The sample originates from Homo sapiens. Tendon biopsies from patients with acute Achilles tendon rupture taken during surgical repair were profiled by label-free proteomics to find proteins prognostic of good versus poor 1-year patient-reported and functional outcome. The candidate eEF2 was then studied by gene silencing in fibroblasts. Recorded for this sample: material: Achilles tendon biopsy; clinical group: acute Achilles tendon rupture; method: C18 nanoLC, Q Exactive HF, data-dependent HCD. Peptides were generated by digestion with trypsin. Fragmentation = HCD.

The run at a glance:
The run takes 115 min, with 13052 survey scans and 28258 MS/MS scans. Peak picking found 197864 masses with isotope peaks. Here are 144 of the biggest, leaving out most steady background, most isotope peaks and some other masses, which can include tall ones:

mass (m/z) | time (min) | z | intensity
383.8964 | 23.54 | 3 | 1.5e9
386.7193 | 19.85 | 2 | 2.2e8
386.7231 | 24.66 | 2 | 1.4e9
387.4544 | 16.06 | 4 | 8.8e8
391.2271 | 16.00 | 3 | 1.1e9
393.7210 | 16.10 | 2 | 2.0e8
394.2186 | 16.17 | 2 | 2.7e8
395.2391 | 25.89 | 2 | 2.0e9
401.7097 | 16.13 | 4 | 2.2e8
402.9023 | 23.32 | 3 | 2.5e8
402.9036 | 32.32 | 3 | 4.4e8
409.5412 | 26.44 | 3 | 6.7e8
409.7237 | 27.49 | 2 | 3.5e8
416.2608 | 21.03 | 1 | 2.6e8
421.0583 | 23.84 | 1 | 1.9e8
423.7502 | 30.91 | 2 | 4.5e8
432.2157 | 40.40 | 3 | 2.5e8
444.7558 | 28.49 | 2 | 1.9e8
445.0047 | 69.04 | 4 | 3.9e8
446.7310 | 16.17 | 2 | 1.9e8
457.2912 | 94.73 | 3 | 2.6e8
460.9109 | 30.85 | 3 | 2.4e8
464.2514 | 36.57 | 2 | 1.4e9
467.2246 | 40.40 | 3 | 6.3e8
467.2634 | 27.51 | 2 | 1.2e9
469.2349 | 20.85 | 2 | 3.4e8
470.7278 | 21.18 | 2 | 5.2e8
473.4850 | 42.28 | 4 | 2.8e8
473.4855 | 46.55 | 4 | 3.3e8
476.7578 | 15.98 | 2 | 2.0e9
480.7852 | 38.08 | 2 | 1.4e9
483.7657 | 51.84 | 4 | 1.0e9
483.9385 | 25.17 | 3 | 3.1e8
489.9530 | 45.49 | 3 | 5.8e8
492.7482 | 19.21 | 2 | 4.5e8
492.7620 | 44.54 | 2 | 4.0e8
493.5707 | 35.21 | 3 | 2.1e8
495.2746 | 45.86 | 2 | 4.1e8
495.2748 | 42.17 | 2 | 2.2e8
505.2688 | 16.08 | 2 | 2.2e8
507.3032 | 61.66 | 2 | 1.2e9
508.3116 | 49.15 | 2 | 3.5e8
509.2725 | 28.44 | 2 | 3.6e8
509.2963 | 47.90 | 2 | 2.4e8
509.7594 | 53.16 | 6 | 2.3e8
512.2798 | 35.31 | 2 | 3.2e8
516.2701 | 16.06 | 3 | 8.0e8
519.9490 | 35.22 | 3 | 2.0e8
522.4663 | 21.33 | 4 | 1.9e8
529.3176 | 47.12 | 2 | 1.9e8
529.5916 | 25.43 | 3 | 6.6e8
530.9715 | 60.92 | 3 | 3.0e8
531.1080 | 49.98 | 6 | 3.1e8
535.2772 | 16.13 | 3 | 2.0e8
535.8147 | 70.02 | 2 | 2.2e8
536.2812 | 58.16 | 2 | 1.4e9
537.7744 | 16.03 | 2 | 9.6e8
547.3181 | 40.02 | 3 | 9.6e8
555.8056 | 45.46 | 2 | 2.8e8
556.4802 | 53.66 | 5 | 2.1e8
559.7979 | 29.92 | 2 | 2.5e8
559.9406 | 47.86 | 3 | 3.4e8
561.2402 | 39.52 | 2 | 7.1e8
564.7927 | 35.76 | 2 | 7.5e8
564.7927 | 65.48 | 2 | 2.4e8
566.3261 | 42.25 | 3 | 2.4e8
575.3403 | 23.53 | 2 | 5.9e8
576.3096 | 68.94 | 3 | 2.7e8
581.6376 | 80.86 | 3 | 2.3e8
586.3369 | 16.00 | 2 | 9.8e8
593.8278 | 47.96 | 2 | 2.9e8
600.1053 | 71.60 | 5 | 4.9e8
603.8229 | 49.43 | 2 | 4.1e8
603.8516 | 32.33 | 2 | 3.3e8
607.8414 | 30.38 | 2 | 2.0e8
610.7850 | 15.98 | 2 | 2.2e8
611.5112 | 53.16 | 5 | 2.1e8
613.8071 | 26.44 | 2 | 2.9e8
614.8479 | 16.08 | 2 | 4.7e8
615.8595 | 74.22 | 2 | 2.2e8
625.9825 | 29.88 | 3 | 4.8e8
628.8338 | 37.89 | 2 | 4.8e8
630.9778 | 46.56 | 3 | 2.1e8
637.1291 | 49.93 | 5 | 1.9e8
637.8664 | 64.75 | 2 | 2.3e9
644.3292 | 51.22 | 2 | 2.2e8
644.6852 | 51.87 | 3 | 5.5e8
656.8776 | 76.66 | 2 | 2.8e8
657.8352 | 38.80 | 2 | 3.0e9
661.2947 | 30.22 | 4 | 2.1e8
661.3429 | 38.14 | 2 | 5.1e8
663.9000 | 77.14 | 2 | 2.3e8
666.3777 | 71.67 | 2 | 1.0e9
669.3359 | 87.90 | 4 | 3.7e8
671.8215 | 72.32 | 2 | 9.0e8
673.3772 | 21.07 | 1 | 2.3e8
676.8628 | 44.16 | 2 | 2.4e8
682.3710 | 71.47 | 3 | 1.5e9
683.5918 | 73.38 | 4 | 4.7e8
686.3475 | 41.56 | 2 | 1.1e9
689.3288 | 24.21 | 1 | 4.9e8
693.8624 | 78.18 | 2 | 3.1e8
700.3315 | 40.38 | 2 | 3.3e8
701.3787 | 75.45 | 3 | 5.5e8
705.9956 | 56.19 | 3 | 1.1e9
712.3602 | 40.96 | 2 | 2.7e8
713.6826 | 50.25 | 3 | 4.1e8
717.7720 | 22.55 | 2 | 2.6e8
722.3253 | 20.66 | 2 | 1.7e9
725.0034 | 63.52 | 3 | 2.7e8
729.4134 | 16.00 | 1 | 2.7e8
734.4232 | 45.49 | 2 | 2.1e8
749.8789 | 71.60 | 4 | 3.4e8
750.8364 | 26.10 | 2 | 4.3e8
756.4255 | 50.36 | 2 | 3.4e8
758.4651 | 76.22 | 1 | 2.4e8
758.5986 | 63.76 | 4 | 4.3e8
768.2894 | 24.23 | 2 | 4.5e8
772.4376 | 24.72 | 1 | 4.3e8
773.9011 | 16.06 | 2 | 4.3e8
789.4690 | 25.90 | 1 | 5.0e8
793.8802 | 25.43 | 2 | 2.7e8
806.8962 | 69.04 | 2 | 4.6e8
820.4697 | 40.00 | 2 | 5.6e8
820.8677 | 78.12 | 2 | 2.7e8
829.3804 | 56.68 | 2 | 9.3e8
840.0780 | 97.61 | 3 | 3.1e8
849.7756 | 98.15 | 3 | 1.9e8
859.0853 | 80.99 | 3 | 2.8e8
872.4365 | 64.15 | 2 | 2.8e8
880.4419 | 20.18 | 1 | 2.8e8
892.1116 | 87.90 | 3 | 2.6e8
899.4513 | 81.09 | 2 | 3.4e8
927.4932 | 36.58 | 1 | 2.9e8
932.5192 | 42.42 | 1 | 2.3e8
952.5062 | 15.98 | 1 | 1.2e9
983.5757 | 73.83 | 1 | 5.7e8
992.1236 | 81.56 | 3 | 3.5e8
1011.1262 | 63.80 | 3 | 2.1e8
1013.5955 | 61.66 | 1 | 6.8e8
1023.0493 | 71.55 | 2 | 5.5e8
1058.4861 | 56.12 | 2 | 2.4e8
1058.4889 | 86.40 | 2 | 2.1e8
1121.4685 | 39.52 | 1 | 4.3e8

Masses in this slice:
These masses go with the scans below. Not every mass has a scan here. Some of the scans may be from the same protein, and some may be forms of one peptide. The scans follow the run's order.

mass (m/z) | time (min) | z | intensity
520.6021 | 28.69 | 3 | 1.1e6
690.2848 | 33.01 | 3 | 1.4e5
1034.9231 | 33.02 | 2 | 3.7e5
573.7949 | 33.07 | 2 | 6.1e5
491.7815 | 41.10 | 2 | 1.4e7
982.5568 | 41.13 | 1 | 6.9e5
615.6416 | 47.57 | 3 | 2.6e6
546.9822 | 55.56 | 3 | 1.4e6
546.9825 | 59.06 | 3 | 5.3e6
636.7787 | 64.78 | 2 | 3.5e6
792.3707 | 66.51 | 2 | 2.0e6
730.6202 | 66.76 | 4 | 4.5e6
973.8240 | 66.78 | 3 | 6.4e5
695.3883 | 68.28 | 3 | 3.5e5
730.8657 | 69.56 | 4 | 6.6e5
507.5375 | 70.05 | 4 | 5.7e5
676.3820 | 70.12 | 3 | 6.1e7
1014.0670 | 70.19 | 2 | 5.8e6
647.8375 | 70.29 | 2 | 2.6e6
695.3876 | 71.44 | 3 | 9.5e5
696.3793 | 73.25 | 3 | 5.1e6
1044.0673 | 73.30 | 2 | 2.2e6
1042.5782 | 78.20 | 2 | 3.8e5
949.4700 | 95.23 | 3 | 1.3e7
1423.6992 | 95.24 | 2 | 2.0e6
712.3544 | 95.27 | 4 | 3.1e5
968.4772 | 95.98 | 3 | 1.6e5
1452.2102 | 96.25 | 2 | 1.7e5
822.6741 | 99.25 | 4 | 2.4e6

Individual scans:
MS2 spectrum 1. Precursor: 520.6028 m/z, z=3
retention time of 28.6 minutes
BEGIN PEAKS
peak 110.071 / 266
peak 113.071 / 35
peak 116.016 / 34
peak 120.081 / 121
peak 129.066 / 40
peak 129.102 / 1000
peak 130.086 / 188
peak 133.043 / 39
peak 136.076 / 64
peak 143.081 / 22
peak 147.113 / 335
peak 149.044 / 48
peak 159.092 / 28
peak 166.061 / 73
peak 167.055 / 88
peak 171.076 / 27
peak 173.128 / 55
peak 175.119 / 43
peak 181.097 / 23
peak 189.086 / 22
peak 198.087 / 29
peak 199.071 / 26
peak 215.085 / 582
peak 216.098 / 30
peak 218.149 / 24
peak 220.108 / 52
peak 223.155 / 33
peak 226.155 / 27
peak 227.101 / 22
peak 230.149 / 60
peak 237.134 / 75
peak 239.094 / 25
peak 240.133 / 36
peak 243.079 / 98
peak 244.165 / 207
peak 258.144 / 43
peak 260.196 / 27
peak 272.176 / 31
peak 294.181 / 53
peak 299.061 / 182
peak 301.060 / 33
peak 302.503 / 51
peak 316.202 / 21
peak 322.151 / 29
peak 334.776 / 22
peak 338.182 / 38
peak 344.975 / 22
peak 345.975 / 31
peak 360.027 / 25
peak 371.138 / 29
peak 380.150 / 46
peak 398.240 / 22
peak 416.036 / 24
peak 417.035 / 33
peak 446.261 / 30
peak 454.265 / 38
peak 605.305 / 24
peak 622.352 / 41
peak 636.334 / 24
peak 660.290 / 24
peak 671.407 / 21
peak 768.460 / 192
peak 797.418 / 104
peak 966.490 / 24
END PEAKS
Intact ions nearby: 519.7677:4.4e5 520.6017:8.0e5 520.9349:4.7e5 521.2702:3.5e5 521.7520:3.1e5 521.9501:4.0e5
ID: no confident match

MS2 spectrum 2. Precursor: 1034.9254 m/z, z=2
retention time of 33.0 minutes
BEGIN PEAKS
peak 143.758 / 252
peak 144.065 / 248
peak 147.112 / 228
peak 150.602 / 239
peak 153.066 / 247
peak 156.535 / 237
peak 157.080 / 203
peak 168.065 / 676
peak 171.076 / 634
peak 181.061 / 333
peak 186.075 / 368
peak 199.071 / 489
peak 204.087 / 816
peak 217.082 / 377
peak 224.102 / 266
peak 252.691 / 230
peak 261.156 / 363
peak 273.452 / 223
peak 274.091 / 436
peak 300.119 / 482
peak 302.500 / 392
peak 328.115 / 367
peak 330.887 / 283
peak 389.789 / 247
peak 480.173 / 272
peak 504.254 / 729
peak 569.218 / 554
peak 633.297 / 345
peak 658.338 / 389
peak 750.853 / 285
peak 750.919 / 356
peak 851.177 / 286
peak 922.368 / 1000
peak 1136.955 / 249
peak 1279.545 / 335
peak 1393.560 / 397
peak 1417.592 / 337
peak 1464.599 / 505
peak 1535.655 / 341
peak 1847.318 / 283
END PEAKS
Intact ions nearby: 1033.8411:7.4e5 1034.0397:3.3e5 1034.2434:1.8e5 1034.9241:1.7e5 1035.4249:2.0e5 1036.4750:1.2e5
ID: ESESTAADQEVC(+57.02)EEGWNK (99%)
From: a variant or close relative of Aggrecan core protein (ACAN, P16112)
Fragment matches: [(922.368, "y7"), (504.254, "y4"), (1464.599, "y12"), (199.071, "b2-18"), (1393.560, "y11"), (217.082, "b2"), (328.115, "b3-18"), (261.156, "y2"), (633.297, "y5"), (147.112, "y1")]

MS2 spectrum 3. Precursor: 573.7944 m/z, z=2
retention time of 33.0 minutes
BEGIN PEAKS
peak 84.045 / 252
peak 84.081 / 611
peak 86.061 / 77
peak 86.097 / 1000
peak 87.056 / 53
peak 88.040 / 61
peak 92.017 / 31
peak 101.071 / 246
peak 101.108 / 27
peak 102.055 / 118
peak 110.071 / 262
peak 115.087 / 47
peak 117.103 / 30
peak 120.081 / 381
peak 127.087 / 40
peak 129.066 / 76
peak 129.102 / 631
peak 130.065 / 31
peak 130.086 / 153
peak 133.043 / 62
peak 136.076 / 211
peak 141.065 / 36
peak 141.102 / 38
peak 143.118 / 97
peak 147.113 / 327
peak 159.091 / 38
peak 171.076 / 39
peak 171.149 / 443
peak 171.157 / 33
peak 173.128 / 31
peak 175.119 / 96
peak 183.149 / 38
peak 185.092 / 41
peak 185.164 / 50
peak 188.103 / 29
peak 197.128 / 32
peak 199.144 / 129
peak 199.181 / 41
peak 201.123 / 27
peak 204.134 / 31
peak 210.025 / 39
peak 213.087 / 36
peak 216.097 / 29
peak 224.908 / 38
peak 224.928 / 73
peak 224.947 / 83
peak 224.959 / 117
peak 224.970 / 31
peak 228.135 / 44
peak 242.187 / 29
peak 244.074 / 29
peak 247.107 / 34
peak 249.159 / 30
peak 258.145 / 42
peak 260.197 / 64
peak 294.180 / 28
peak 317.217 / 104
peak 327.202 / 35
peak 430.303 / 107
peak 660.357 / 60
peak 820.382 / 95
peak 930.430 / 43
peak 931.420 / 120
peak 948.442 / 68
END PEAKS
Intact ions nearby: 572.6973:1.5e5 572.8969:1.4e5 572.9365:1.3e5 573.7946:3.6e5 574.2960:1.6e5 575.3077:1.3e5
ID: VVQC(+57.02)S(+27.99)DLGLK (90%)
From: Biglycan (BGN, P21810)
Fragment matches: [(86.097, "imm(L/I)"), (129.102, "y1-18"), (84.081, "imm(K-17)"), (171.149, "a2"), (147.113, "y1"), (84.045, "imm(Q-17)"), (101.071, "imm(Q)"), (130.086, "y1-17"), (199.144, "b2"), (931.420, "y8-17"), (430.303, "y4"), (317.217, "y3"), (820.382, "y7"), (948.442, "y8"), (260.197, "y2"), (133.043, "imm(C(cam))"), (88.040, "imm(D)"), (660.357, "y6"), (930.430, "y8-18"), (327.202, "b3"), (242.187, "y2-18"), (101.108, "imm(K)")]

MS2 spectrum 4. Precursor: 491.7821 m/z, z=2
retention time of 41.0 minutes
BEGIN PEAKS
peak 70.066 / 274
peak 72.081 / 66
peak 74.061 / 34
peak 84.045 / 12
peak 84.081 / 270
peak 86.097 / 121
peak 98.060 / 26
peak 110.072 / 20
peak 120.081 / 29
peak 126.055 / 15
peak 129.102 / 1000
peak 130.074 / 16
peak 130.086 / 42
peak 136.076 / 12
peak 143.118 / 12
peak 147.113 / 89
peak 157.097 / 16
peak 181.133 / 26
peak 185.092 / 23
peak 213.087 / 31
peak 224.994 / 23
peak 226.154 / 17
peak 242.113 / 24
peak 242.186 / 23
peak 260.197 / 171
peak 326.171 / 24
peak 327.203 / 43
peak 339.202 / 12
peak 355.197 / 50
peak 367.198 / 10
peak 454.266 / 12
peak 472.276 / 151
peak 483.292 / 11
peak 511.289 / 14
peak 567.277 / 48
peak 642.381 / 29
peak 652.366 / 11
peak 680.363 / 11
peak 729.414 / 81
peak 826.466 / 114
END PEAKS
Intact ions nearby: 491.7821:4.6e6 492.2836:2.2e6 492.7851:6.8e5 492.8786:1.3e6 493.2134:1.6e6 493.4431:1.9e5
ID: (+57.02)-VPSGLPDLK (90%)
From: Biglycan (BGN, P21810)
Fragment matches: [(129.102, "a1"), (70.066, "imm(P)"), (84.081, "imm(K-17)"), (260.197, "y2"), (472.276, "y4"), (86.097, "imm(L/I)"), (826.466, "y8"), (147.113, "y1"), (729.414, "y7"), (72.081, "imm(V)"), (355.197, "PSGL internal"), (567.277, "PSGLPD internal"), (130.086, "y1-17"), (213.087, "PD internal"), (642.381, "y6"), (326.171, "LPD internal"), (242.113, "PSG internal"), (185.092, "PS internal"), (242.186, "y2-18"), (226.154, "a2"), (157.097, "b1"), (511.289, "b5"), (454.266, "y4-18"), (483.292, "a5")]

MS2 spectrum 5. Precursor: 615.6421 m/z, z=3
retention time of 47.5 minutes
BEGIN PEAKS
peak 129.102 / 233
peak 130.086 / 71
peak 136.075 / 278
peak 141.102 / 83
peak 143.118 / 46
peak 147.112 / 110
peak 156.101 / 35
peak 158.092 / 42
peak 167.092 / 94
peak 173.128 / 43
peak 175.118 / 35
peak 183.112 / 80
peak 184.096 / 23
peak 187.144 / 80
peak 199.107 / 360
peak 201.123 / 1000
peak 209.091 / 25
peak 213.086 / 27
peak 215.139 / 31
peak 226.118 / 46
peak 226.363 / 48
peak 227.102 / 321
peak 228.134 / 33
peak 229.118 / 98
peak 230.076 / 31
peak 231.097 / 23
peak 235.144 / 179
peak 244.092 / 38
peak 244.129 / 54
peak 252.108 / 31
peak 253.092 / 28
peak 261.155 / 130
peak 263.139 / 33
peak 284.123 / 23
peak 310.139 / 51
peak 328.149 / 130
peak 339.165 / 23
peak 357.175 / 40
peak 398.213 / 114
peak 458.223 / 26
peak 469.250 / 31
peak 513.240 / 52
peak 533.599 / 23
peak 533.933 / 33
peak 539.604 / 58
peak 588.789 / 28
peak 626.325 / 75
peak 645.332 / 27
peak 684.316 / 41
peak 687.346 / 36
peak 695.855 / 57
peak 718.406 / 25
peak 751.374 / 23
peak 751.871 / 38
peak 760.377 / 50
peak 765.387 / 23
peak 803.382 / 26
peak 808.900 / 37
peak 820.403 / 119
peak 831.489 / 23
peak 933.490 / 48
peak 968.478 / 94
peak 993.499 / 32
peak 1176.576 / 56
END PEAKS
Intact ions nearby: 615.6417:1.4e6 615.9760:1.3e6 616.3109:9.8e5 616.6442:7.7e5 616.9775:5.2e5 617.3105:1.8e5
ID: unassigned

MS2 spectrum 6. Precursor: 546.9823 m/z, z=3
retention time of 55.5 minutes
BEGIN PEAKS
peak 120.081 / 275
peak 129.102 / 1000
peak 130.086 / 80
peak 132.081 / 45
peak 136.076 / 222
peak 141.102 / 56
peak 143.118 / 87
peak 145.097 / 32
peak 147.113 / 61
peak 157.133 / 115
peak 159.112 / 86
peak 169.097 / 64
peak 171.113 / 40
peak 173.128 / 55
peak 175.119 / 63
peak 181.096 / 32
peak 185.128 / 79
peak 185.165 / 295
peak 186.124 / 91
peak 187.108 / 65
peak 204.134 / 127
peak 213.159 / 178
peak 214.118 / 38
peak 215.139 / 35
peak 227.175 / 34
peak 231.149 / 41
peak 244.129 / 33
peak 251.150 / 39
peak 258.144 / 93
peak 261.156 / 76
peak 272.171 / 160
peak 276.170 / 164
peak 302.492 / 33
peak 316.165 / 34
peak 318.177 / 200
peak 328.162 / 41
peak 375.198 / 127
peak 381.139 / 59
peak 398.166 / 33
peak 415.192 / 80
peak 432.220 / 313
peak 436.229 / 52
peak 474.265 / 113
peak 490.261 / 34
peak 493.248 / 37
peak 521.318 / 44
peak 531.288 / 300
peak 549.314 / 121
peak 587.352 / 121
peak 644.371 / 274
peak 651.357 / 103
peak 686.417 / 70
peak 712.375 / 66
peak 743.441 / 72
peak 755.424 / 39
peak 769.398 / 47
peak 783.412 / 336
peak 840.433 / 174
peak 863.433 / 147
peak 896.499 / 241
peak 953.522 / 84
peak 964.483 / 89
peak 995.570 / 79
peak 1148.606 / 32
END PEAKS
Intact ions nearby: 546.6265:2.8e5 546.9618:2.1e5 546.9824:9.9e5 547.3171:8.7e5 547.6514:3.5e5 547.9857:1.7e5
ID: unidentified

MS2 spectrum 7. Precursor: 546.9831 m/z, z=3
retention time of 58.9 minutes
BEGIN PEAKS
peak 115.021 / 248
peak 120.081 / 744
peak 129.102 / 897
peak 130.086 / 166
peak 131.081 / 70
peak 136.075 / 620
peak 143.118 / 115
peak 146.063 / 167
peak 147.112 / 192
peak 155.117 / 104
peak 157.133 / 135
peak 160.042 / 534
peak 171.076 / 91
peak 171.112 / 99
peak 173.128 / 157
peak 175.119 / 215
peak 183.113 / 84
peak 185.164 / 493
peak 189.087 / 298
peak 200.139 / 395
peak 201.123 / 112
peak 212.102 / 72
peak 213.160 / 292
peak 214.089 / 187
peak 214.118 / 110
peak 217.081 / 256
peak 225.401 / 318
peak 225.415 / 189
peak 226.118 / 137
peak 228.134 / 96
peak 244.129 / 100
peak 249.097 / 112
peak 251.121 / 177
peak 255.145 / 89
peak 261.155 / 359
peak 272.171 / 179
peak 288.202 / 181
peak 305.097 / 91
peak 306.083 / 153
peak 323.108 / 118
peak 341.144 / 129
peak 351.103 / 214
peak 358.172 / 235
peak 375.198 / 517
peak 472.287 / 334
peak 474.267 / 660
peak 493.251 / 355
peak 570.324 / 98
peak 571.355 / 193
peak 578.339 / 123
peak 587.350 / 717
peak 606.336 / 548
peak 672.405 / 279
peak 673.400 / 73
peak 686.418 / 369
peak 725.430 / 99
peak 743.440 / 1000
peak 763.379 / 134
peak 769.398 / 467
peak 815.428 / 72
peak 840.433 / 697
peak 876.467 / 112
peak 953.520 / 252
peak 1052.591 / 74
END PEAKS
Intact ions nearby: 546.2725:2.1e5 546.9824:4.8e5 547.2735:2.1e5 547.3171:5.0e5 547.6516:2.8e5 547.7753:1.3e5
ID: (+57.02)-GLQHLYALVLVNNK (50%); GLQH(+57.02)LYALVLVNNK (15%); anything else (35%)
From: Biglycan (BGN, P21810), if the peptide is right
Fragment matches (top candidate): [(129.102, "y1-18"), (587.350, "y5"), (840.433, "b7"), (474.267, "y4"), (136.075, "imm(Y)"), (606.336, "b5"), (375.198, "y3"), (185.164, "LV-28 internal"), (769.398, "b6"), (200.139, "a2"), (686.418, "y6"), (261.155, "y2"), (493.251, "b4"), (213.160, "LV internal"), (953.520, "b8"), (358.172, "y3-17"), (147.112, "y1"), (130.086, "y1-17"), (578.339, "a5"), (214.118, "VN internal"), (244.129, "y2-17"), (570.324, "y5-17"), (228.134, "b2"), (1052.591, "b9"), (131.081, "y2^2")]

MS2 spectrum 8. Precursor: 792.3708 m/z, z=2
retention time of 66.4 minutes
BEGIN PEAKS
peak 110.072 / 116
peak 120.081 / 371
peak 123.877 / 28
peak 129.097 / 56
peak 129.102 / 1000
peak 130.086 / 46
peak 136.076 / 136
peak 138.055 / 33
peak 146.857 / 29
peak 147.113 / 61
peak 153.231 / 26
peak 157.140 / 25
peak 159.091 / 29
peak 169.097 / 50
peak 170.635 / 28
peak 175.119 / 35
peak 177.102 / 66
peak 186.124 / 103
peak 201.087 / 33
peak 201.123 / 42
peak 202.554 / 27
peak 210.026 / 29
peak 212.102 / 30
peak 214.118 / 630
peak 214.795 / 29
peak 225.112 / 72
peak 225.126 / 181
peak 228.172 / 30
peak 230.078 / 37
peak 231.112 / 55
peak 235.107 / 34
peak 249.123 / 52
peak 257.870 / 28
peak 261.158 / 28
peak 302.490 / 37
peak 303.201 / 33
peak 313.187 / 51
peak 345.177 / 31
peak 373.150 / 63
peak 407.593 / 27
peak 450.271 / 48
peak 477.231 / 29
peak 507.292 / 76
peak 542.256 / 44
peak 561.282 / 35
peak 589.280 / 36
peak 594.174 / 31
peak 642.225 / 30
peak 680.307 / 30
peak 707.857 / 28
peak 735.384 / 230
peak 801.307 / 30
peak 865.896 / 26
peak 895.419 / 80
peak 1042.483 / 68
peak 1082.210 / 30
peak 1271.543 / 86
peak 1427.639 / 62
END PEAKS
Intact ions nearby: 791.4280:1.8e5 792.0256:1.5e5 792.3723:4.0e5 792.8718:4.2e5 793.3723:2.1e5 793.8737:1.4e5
ID: (+57.02)-VGVNDFC(+57.02)PMGFGVK (90%)
From: Biglycan (BGN, P21810)
Fragment matches: [(129.102, "a1"), (214.118, "b2"), (120.081, "imm(F)"), (735.384, "y7"), (186.124, "a2"), (1271.543, "y11"), (895.419, "y8"), (507.292, "y5"), (1042.483, "y9"), (1427.639, "y13"), (147.113, "y1"), (313.187, "b3"), (450.271, "y4"), (130.086, "y1-17"), (542.256, "b5"), (230.078, "ND internal"), (589.280, "PMGFGV internal"), (303.201, "y3"), (228.172, "y2-18")]

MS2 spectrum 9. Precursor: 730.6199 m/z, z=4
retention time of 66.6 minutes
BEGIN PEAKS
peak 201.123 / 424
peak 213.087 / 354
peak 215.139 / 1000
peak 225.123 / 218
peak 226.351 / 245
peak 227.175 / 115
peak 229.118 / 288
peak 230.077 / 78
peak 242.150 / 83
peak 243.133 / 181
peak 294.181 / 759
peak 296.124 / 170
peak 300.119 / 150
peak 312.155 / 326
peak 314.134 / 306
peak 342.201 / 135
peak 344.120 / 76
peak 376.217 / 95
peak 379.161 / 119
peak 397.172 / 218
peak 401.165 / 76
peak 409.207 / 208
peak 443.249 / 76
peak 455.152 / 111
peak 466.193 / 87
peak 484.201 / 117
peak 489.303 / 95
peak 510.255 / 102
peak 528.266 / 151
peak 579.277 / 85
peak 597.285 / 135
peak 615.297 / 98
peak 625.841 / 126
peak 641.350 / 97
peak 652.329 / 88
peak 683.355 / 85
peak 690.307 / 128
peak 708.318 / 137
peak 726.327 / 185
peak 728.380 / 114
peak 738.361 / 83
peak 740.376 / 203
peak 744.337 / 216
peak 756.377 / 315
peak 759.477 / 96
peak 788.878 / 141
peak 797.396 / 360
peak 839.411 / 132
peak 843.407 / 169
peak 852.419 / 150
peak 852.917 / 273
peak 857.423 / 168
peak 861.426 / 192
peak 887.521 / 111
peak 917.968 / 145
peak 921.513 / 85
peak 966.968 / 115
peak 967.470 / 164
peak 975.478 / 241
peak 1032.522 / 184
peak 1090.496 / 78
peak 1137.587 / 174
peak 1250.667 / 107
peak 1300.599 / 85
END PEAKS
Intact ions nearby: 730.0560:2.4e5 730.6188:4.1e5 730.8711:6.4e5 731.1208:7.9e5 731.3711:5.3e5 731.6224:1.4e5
ID: EISPDTTLLDLQNNDISELRKDDFK (99%)
From: Biglycan (BGN, P21810)
Fragment matches: [(215.139, "a2"), (294.181, "y2"), (201.123, "IS internal"), (797.396, "y13^2"), (213.087, "PD internal"), (312.155, "b3-18"), (314.134, "PDT internal"), (229.118, "LD internal"), (852.917, "y14-17^2"), (975.478, "y16^2"), (225.123, "b2-18"), (744.337, "b7"), (409.207, "y3"), (740.376, "y12^2"), (861.426, "y14^2"), (726.327, "b7-18"), (243.133, "b2"), (1137.587, "y9"), (296.124, "PDT-18 internal"), (857.423, "b8"), (967.470, "y16-17^2 isotope"), (528.266, "PDTTL internal"), (852.419, "y14-18^2"), (300.119, "SPD internal"), (917.968, "y15^2"), (788.878, "y13-17^2"), (342.201, "LLD internal"), (839.411, "b8-18"), (625.841, "y10^2"), (966.968, "y16-17^2"), (227.175, "LL internal"), (1250.667, "y10"), (641.350, "PDTTLL internal"), (652.329, "y5"), (683.355, "y11^2"), (921.513, "y7"), (242.150, "LQ internal"), (230.077, "ND internal"), (401.165, "SPDT internal"), (443.249, "TLLD internal"), (344.120, "NND internal")]

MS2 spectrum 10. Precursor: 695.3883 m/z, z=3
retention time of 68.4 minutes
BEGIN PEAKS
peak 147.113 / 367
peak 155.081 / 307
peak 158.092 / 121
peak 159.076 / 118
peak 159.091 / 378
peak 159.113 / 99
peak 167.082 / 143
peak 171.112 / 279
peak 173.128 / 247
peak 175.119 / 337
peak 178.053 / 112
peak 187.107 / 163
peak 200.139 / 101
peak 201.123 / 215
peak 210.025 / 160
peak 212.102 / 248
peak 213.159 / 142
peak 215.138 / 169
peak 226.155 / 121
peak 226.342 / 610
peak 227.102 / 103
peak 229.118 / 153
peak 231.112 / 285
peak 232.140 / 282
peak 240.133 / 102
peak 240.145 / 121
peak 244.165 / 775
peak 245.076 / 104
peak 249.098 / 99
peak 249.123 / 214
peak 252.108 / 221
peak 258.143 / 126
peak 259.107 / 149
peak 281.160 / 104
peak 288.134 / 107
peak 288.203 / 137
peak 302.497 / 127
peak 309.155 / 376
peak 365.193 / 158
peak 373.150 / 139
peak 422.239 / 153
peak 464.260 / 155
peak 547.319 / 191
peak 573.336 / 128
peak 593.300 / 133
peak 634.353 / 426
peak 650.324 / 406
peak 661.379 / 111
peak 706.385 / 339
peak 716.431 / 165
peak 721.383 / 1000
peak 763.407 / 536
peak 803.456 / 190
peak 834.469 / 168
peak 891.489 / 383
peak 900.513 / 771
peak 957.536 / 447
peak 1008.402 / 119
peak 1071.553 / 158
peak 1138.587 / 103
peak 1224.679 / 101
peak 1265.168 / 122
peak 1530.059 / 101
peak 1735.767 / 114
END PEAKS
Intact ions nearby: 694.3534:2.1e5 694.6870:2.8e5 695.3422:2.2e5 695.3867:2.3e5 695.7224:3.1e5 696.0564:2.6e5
ID: NHLVE(+57.02)IPPNLPSSLVELR (75%); anything else (25%)
From: Biglycan (BGN, P21810), if the peptide is right
Fragment matches: [(900.513, "y8"), (763.407, "b6"), (650.324, "b5"), (309.155, "PPN internal"), (175.119, "y1"), (252.108, "b2"), (803.456, "y7"), (834.469, "b15^2"), (716.431, "y6"), (1071.553, "b9"), (365.193, "b3"), (464.260, "b4"), (422.239, "IPPN internal"), (288.203, "y2"), (158.092, "y1-17"), (661.379, "y12^2"), (1224.679, "y11")]

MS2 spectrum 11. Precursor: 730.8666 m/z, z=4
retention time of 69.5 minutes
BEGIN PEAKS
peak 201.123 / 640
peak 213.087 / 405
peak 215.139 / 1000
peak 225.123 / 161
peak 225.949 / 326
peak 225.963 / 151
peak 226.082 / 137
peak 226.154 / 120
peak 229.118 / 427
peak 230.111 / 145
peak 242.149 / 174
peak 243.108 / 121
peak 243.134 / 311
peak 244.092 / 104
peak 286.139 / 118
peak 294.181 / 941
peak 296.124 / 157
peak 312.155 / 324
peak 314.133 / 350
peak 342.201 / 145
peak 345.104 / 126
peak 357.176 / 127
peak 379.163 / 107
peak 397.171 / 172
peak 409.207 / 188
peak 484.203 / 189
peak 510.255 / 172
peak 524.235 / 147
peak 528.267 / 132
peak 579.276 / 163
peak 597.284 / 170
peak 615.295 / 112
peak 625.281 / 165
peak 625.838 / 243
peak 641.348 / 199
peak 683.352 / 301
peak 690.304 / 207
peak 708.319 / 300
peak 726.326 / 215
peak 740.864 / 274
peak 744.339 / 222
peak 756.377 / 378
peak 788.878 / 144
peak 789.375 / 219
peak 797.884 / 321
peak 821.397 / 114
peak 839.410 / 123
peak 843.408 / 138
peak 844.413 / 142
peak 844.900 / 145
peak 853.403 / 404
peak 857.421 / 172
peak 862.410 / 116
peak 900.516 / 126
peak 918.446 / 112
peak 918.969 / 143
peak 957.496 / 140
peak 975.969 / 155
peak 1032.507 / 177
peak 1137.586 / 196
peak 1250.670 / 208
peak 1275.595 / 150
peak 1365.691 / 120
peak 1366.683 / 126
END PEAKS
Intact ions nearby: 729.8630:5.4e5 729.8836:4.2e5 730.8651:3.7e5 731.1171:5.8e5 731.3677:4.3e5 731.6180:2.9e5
Compared with scan 9, this peptide measures about 0.99 Da heavier. Shared peaks include scan 9's b7, b8, y2, y3, y9, y10, y10^2 and y11^2. Moved by the same mass, divided by the ion's charge: scan 9's y12^2 to 740.864, y13^2 to 797.884, y16^2 to 975.969.
ID: EISPDTTLLDLQNN(+0.98)DISELRKDDFK (95%)
From: Biglycan (BGN, P21810)
Fragment matches: [(215.139, "a2"), (294.181, "y2"), (201.123, "IS internal"), (229.118, "LD internal"), (213.087, "PD internal"), (853.403, "y14-17^2"), (314.133, "PDT internal"), (312.155, "b3-18"), (797.884, "y13^2"), (243.134, "b2"), (683.352, "y11^2"), (740.864, "y12^2"), (625.838, "y10^2"), (744.339, "b7"), (789.375, "y13-17^2"), (726.326, "b7-18"), (1250.670, "y10"), (641.348, "PDTTLL internal"), (1137.586, "y9"), (409.207, "y3"), (1032.507, "y17^2"), (242.149, "LQ internal"), (857.421, "b8"), (625.281, "b6-18"), (225.123, "b2-18"), (296.124, "PDT-18 internal"), (975.969, "y16^2"), (524.235, "y4"), (342.201, "LLD internal"), (788.878, "y13-18^2"), (528.267, "PDTTL internal"), (357.176, "DLQ internal"), (345.104, "NN(+0.98)D internal"), (1366.683, "y11 isotope"), (839.410, "b8-18"), (243.108, "QN internal"), (1365.691, "y11")]

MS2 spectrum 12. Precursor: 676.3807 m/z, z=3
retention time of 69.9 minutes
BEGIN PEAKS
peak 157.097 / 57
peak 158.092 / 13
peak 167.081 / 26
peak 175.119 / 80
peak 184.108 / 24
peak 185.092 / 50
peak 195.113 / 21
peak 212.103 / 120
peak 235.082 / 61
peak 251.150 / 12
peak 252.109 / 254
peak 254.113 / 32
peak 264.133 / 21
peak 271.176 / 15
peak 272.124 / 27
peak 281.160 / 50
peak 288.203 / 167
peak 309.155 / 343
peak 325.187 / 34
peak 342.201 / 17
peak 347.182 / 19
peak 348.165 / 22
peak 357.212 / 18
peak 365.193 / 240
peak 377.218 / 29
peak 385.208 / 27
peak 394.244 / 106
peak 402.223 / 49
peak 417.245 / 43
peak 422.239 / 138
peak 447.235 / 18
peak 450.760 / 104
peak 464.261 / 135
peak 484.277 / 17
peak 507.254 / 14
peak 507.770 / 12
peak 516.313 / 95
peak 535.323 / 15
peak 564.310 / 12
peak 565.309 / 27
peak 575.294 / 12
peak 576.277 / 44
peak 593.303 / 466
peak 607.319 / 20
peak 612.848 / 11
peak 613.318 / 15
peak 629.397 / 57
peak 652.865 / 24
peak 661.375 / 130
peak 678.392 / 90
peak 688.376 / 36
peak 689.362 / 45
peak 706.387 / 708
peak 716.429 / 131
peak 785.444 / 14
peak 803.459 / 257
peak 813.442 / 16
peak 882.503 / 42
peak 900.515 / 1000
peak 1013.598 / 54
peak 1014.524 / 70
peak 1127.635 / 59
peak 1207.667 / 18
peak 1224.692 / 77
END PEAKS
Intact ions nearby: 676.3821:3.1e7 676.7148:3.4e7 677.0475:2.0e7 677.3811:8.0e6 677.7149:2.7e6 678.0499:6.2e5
ID: NHLVEIPPNLPSSLVELR (99%)
From: Biglycan (BGN, P21810)
Fragment matches: [(900.515, "y8"), (706.387, "b6"), (593.303, "b5"), (309.155, "PPN internal"), (803.459, "y7"), (252.109, "b2"), (365.193, "b3"), (288.203, "y2"), (422.239, "IPPN internal"), (464.261, "b4"), (716.429, "y6"), (661.375, "y12^2"), (212.103, "PN internal"), (450.760, "y8^2"), (516.313, "y4"), (678.392, "a6"), (175.119, "y1"), (235.082, "b2-17"), (629.397, "y5"), (157.097, "PS-28 internal"), (1013.598, "y9"), (185.092, "PS internal"), (402.223, "b7^2"), (689.362, "b6-17"), (576.277, "b5-17"), (417.245, "y3"), (882.503, "y8-18"), (688.376, "b6-18"), (325.187, "PNL internal"), (254.113, "PSS-18 internal"), (272.124, "PSS internal"), (385.208, "LPSS internal"), (565.309, "a5"), (167.081, "PS-18 internal"), (184.108, "PN-28 internal"), (652.865, "y12-17^2"), (348.165, "b3-17"), (195.113, "PP internal"), (347.182, "b3-18"), (447.235, "b4-17"), (484.277, "PSSLV internal"), (342.201, "LVE internal"), (271.176, "y2-17"), (613.318, "PSSLVE internal"), (158.092, "y1-17"), (507.770, "b9^2"), (251.150, "HL internal"), (575.294, "b5-18"), (564.310, "b10^2")]

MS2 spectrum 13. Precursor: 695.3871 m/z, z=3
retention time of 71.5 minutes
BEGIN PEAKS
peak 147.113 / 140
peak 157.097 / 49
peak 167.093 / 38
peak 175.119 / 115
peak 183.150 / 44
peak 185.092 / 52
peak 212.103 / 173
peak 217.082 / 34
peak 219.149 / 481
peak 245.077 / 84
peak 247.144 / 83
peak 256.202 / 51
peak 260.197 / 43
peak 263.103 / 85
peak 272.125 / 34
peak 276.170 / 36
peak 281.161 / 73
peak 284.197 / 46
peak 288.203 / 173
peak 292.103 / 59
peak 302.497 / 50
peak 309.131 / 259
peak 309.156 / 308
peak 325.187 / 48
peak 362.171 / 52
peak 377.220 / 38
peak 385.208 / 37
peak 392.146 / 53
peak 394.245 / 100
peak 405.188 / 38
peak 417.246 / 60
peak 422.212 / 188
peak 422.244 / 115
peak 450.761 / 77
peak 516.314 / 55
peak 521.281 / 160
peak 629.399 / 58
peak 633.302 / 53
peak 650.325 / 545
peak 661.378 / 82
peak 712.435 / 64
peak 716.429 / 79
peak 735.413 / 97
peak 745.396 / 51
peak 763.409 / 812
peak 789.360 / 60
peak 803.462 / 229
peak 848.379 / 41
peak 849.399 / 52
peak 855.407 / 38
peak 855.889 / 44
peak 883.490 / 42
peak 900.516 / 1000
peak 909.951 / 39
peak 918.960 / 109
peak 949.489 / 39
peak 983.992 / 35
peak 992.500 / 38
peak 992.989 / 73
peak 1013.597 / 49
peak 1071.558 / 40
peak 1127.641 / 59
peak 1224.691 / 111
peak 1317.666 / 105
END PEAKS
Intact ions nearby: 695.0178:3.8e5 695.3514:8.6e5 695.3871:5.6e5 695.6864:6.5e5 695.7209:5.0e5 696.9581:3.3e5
Against scan 12, this peptide measures about 57.02 Da heavier. Shared peaks include that scan's y4, y5, y6, y7, y8, y8^2, y9 and y12^2. Shifted by that mass: scan 12's b2 to 309.131, b3 to 422.212, b4 to 521.281, b5 to 650.325, b6 to 763.409.
ID: (+57.02)-NHLVEIPPNLPSSLVELR (65%); NH(+57.02)LVEIPPNLPSSLVELR (10%); anything else (25%)
From: Biglycan (BGN, P21810), if the peptide is right
Fragment matches (top candidate): [(900.516, "y8"), (763.409, "b6"), (650.325, "b5"), (309.156, "PPN internal"), (309.131, "b2"), (803.462, "y7"), (422.212, "b3"), (212.103, "PN internal"), (288.203, "y2"), (521.281, "b4"), (175.119, "y1"), (1224.691, "y11"), (735.413, "a6"), (661.378, "y12^2"), (716.429, "y6"), (450.761, "y8^2"), (417.246, "y3"), (1127.641, "y10"), (292.103, "b2-17"), (629.399, "y5"), (516.314, "y4"), (633.302, "b5-17"), (185.092, "PS internal"), (745.396, "b6-18"), (1013.597, "y9"), (157.097, "PS-28 internal"), (325.187, "PNL internal"), (883.490, "y8-17"), (1071.558, "b9"), (405.188, "b3-17"), (385.208, "LPSS internal"), (272.125, "PSS internal")]

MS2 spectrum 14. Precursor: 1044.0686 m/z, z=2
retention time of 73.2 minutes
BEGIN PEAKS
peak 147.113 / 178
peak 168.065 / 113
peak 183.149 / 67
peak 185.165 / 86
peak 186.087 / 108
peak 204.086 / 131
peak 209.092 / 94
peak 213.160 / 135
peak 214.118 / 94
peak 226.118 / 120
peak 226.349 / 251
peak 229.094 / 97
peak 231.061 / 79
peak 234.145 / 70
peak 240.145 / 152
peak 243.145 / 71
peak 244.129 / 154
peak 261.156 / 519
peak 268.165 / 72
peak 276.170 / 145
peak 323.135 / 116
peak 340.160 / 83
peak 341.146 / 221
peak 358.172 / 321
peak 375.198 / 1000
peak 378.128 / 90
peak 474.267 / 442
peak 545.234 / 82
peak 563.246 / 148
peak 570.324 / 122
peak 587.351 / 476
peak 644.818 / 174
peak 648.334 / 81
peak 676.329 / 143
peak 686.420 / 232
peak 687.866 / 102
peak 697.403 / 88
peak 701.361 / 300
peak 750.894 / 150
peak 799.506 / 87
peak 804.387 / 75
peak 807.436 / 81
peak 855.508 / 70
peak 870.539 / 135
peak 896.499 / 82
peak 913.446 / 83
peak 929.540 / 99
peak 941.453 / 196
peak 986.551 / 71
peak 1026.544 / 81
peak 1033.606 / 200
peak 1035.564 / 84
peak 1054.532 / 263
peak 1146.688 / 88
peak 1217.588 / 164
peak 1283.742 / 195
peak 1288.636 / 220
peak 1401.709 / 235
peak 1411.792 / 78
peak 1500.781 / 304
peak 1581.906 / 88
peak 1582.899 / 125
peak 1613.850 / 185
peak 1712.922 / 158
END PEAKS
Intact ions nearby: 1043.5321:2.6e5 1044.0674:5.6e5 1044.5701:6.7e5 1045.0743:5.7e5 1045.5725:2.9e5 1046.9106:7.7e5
ID: DDFKGLQHLYALVLVNNK (99%)
From: Biglycan (BGN, P21810)
Fragment matches: [(375.198, "y3"), (261.156, "y2"), (587.351, "y5"), (474.267, "y4"), (358.172, "y3-17"), (1500.781, "b13"), (701.361, "b12^2"), (1054.532, "b9"), (1401.709, "b12"), (686.420, "y6"), (1288.636, "b11"), (1033.606, "y9"), (941.453, "b8"), (1283.742, "y11"), (1613.850, "b14"), (147.113, "y1"), (644.818, "b11^2"), (1217.588, "b10"), (1712.922, "b15"), (244.129, "y2-17"), (750.894, "b13^2"), (563.246, "b5"), (276.170, "FK internal"), (676.329, "b6"), (213.160, "LV internal"), (870.539, "y8"), (1582.899, "y14 isotope"), (570.324, "y5-17"), (229.094, "NN internal"), (214.118, "VN internal"), (378.128, "b3"), (1581.906, "y14"), (1146.688, "y10"), (799.506, "y7"), (185.165, "LV-28 internal"), (1035.564, "parent-17^2"), (913.446, "a8"), (545.234, "b5-18"), (807.436, "b14^2"), (648.334, "a6"), (231.061, "b2"), (1411.792, "y12"), (804.387, "b7"), (986.551, "y17^2"), (243.145, "y2-18"), (855.508, "y15^2")]

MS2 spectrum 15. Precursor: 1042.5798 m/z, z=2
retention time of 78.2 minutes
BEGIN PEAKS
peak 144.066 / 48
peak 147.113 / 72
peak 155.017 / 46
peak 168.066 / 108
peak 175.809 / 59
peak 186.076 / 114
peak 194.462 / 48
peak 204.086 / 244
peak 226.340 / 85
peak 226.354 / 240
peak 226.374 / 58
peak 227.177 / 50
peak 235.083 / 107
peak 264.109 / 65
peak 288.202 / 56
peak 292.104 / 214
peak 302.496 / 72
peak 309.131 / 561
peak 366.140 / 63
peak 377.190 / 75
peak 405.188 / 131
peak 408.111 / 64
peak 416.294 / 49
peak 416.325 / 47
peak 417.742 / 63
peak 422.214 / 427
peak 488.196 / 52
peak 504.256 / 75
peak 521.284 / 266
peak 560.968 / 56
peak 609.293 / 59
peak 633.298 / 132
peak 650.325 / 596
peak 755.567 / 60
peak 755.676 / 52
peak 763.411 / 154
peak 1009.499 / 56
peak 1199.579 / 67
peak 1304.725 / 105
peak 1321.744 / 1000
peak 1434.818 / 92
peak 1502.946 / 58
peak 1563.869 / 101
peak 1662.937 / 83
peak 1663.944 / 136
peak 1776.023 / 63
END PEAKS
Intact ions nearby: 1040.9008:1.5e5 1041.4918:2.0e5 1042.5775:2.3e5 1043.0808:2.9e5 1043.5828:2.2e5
ID: NH(+57.02)LVEIPPNLPSSLVELR (25%); (+57.02)-NHLVEIPPNLPSSLVELR (15%); anything else (60%)
From: Biglycan (BGN, P21810), if the peptide is right
Fragment matches (top candidate): [(1321.744, "y12"), (650.325, "b5"), (309.131, "b2"), (422.214, "b3"), (521.284, "b4"), (292.104, "b2-17"), (763.411, "b6"), (1663.944, "y15 isotope"), (633.298, "b5-17"), (405.188, "b3-17"), (1304.725, "y12-17"), (1563.869, "y14"), (1434.818, "y13"), (1662.937, "y15"), (504.256, "b4-17"), (1776.023, "y16"), (288.202, "y2")]

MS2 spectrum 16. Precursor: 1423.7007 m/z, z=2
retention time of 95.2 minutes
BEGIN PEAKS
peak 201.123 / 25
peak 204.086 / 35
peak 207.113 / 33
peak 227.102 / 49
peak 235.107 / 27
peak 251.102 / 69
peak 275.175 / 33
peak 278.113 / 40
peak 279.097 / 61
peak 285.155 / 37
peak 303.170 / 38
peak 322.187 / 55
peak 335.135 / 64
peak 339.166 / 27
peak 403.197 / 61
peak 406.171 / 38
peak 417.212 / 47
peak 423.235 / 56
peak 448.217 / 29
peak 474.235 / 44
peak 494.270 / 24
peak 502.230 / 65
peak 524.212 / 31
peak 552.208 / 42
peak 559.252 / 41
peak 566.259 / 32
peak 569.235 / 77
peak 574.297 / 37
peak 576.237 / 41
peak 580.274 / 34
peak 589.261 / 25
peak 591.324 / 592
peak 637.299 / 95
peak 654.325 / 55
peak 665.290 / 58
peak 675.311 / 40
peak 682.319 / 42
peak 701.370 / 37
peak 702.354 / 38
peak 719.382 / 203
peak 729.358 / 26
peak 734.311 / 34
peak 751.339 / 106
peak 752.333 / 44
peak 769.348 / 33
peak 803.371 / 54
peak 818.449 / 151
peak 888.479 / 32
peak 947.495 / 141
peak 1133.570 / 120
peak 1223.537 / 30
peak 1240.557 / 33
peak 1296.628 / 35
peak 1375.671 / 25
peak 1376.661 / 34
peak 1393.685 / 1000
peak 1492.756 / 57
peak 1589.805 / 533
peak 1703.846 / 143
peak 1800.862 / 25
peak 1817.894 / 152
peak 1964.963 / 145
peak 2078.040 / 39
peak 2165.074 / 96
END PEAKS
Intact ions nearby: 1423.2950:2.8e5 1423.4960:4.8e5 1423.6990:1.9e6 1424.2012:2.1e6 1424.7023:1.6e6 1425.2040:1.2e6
ID: AYYNGISLFNNPVPYWEVQPATFR (99%)
From: Biglycan (BGN, P21810)
Fragment matches: [(1393.685, "y11"), (591.324, "y5"), (1589.805, "y13"), (719.382, "y6"), (1817.894, "y15"), (818.449, "y7"), (1964.963, "y16"), (1703.846, "y14"), (947.495, "y8"), (1133.570, "y9"), (751.339, "b7-18"), (2165.074, "y18"), (569.235, "b5"), (335.135, "YNG internal"), (665.290, "b6-17"), (1492.756, "y12"), (423.235, "y3"), (322.187, "y2"), (654.325, "a6"), (803.371, "PYWEVQ internal"), (417.212, "PATF internal"), (552.208, "b5-17"), (682.319, "b6"), (675.311, "PYWEV internal"), (278.113, "YN internal"), (2078.040, "y17"), (702.354, "y6-17"), (701.370, "y6-18"), (574.297, "y5-17"), (285.155, "NGI internal"), (1296.628, "y10"), (1376.661, "y11-17"), (1240.557, "b11-17"), (769.348, "b7"), (207.113, "a2"), (448.217, "YNGI internal"), (235.107, "b2"), (1800.862, "y15-17"), (1375.671, "y11-18"), (201.123, "IS internal"), (494.270, "y4")]

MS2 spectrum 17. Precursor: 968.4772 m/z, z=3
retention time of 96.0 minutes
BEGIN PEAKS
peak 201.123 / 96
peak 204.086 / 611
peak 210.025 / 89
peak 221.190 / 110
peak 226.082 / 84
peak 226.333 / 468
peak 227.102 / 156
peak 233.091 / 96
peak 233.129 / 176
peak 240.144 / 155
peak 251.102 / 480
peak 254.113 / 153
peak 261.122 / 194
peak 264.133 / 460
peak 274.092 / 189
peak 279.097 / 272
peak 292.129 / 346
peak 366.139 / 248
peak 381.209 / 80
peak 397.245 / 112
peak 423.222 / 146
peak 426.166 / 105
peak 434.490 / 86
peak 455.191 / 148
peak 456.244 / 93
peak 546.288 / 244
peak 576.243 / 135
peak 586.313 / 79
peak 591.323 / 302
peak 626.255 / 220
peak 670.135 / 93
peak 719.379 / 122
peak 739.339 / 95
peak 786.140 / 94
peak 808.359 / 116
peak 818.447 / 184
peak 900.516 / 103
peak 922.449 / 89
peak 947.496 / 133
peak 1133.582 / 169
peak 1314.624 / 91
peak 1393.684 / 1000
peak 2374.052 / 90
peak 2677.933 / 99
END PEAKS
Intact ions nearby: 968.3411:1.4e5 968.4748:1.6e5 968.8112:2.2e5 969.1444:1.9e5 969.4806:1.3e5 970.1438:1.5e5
ID: (+57.02)-AYYNGISLFNNPVPYWEVQPATFR (35%); anything else (65%)
From: Biglycan (BGN, P21810), if the peptide is right
Fragment matches: [(1393.684, "y11"), (264.133, "a2"), (292.129, "b2"), (591.323, "y5"), (626.255, "b5"), (818.447, "y7"), (1133.582, "y9"), (455.191, "b3"), (576.243, "PYWE internal"), (947.496, "y8"), (719.379, "y6"), (808.359, "b7-18"), (739.339, "b6"), (1314.624, "b11")]

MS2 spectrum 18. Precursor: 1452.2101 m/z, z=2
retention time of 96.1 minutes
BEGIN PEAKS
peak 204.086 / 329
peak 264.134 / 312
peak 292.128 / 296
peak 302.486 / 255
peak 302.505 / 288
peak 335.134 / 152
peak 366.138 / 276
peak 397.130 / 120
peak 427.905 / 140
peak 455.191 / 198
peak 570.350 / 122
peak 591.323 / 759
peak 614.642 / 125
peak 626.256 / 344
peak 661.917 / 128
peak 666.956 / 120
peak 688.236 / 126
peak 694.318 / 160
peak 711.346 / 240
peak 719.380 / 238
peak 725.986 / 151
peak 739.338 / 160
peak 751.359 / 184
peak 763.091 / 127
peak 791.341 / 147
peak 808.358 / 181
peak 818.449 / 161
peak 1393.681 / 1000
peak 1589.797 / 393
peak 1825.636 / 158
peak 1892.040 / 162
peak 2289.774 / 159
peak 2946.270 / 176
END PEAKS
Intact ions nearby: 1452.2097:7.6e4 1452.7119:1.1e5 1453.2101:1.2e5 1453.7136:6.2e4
ID: (+57.02)-AYYNGISLFNNPVPYWEVQPATFR (40%); anything else (60%)
From: Biglycan (BGN, P21810), if the peptide is right
Fragment matches: [(1393.681, "y11"), (591.323, "y5"), (1589.797, "y13"), (626.256, "b5"), (264.134, "a2"), (292.128, "b2"), (711.346, "a6"), (719.380, "y6"), (455.191, "b3"), (808.358, "b7-18"), (818.449, "y7"), (739.338, "b6"), (335.134, "YNG internal")]

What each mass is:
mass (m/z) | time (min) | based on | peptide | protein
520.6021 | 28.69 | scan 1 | unassigned | -
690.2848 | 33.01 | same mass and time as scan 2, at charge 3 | ESESTAADQEVC(+57.02)EEGWNK | a variant or close relative of ACAN
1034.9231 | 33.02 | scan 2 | ESESTAADQEVC(+57.02)EEGWNK | a variant or close relative of ACAN
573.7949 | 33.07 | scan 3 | VVQC(+57.02)S(+27.99)DLGLK | BGN
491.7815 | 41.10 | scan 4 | (+57.02)-VPSGLPDLK | BGN
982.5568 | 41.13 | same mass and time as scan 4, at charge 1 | (+57.02)-VPSGLPDLK | BGN
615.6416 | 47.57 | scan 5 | unassigned | -
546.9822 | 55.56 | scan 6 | unassigned | -
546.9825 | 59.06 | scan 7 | (+57.02)-GLQHLYALVLVNNK (uncertain) | BGN, if the peptide is right
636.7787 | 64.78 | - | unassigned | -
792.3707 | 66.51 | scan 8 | (+57.02)-VGVNDFC(+57.02)PMGFGVK | BGN
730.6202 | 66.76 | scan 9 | EISPDTTLLDLQNNDISELRKDDFK | BGN
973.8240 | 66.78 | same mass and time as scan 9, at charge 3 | EISPDTTLLDLQNNDISELRKDDFK | BGN
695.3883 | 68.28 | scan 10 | NHLVE(+57.02)IPPNLPSSLVELR (uncertain) | BGN, if the peptide is right
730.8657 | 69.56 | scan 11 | EISPDTTLLDLQNN(+0.98)DISELRKDDFK | BGN
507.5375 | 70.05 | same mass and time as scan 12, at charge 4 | NHLVEIPPNLPSSLVELR | BGN
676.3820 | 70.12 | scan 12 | NHLVEIPPNLPSSLVELR | BGN
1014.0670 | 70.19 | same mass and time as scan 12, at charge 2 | NHLVEIPPNLPSSLVELR | BGN
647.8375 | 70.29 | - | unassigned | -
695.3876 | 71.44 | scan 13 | (+57.02)-NHLVEIPPNLPSSLVELR (uncertain) | BGN, if the peptide is right
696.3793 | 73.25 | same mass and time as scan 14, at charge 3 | DDFKGLQHLYALVLVNNK | BGN
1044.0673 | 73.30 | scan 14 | DDFKGLQHLYALVLVNNK | BGN
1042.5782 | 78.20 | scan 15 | NH(+57.02)LVEIPPNLPSSLVELR (only a guess) | BGN, if the peptide is right
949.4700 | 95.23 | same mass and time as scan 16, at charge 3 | AYYNGISLFNNPVPYWEVQPATFR | BGN
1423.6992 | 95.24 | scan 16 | AYYNGISLFNNPVPYWEVQPATFR | BGN
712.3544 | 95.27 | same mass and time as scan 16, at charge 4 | AYYNGISLFNNPVPYWEVQPATFR | BGN
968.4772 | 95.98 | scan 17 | (+57.02)-AYYNGISLFNNPVPYWEVQPATFR (only a guess) | BGN, if the peptide is right
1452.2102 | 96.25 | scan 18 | (+57.02)-AYYNGISLFNNPVPYWEVQPATFR (only a guess) | BGN, if the peptide is right
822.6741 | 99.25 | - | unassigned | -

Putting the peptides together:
- Scans 3, 4, 8, 9, 11, 12, 14 and 16: 7 peptides of Biglycan (BGN, P21810). These scans cover residues 73-82, 87-125, 148-165, 292-300, 315-328 and 330-353 of its 368 residues. Scans 7, 10, 13, 15, 17 and 18 may belong here too.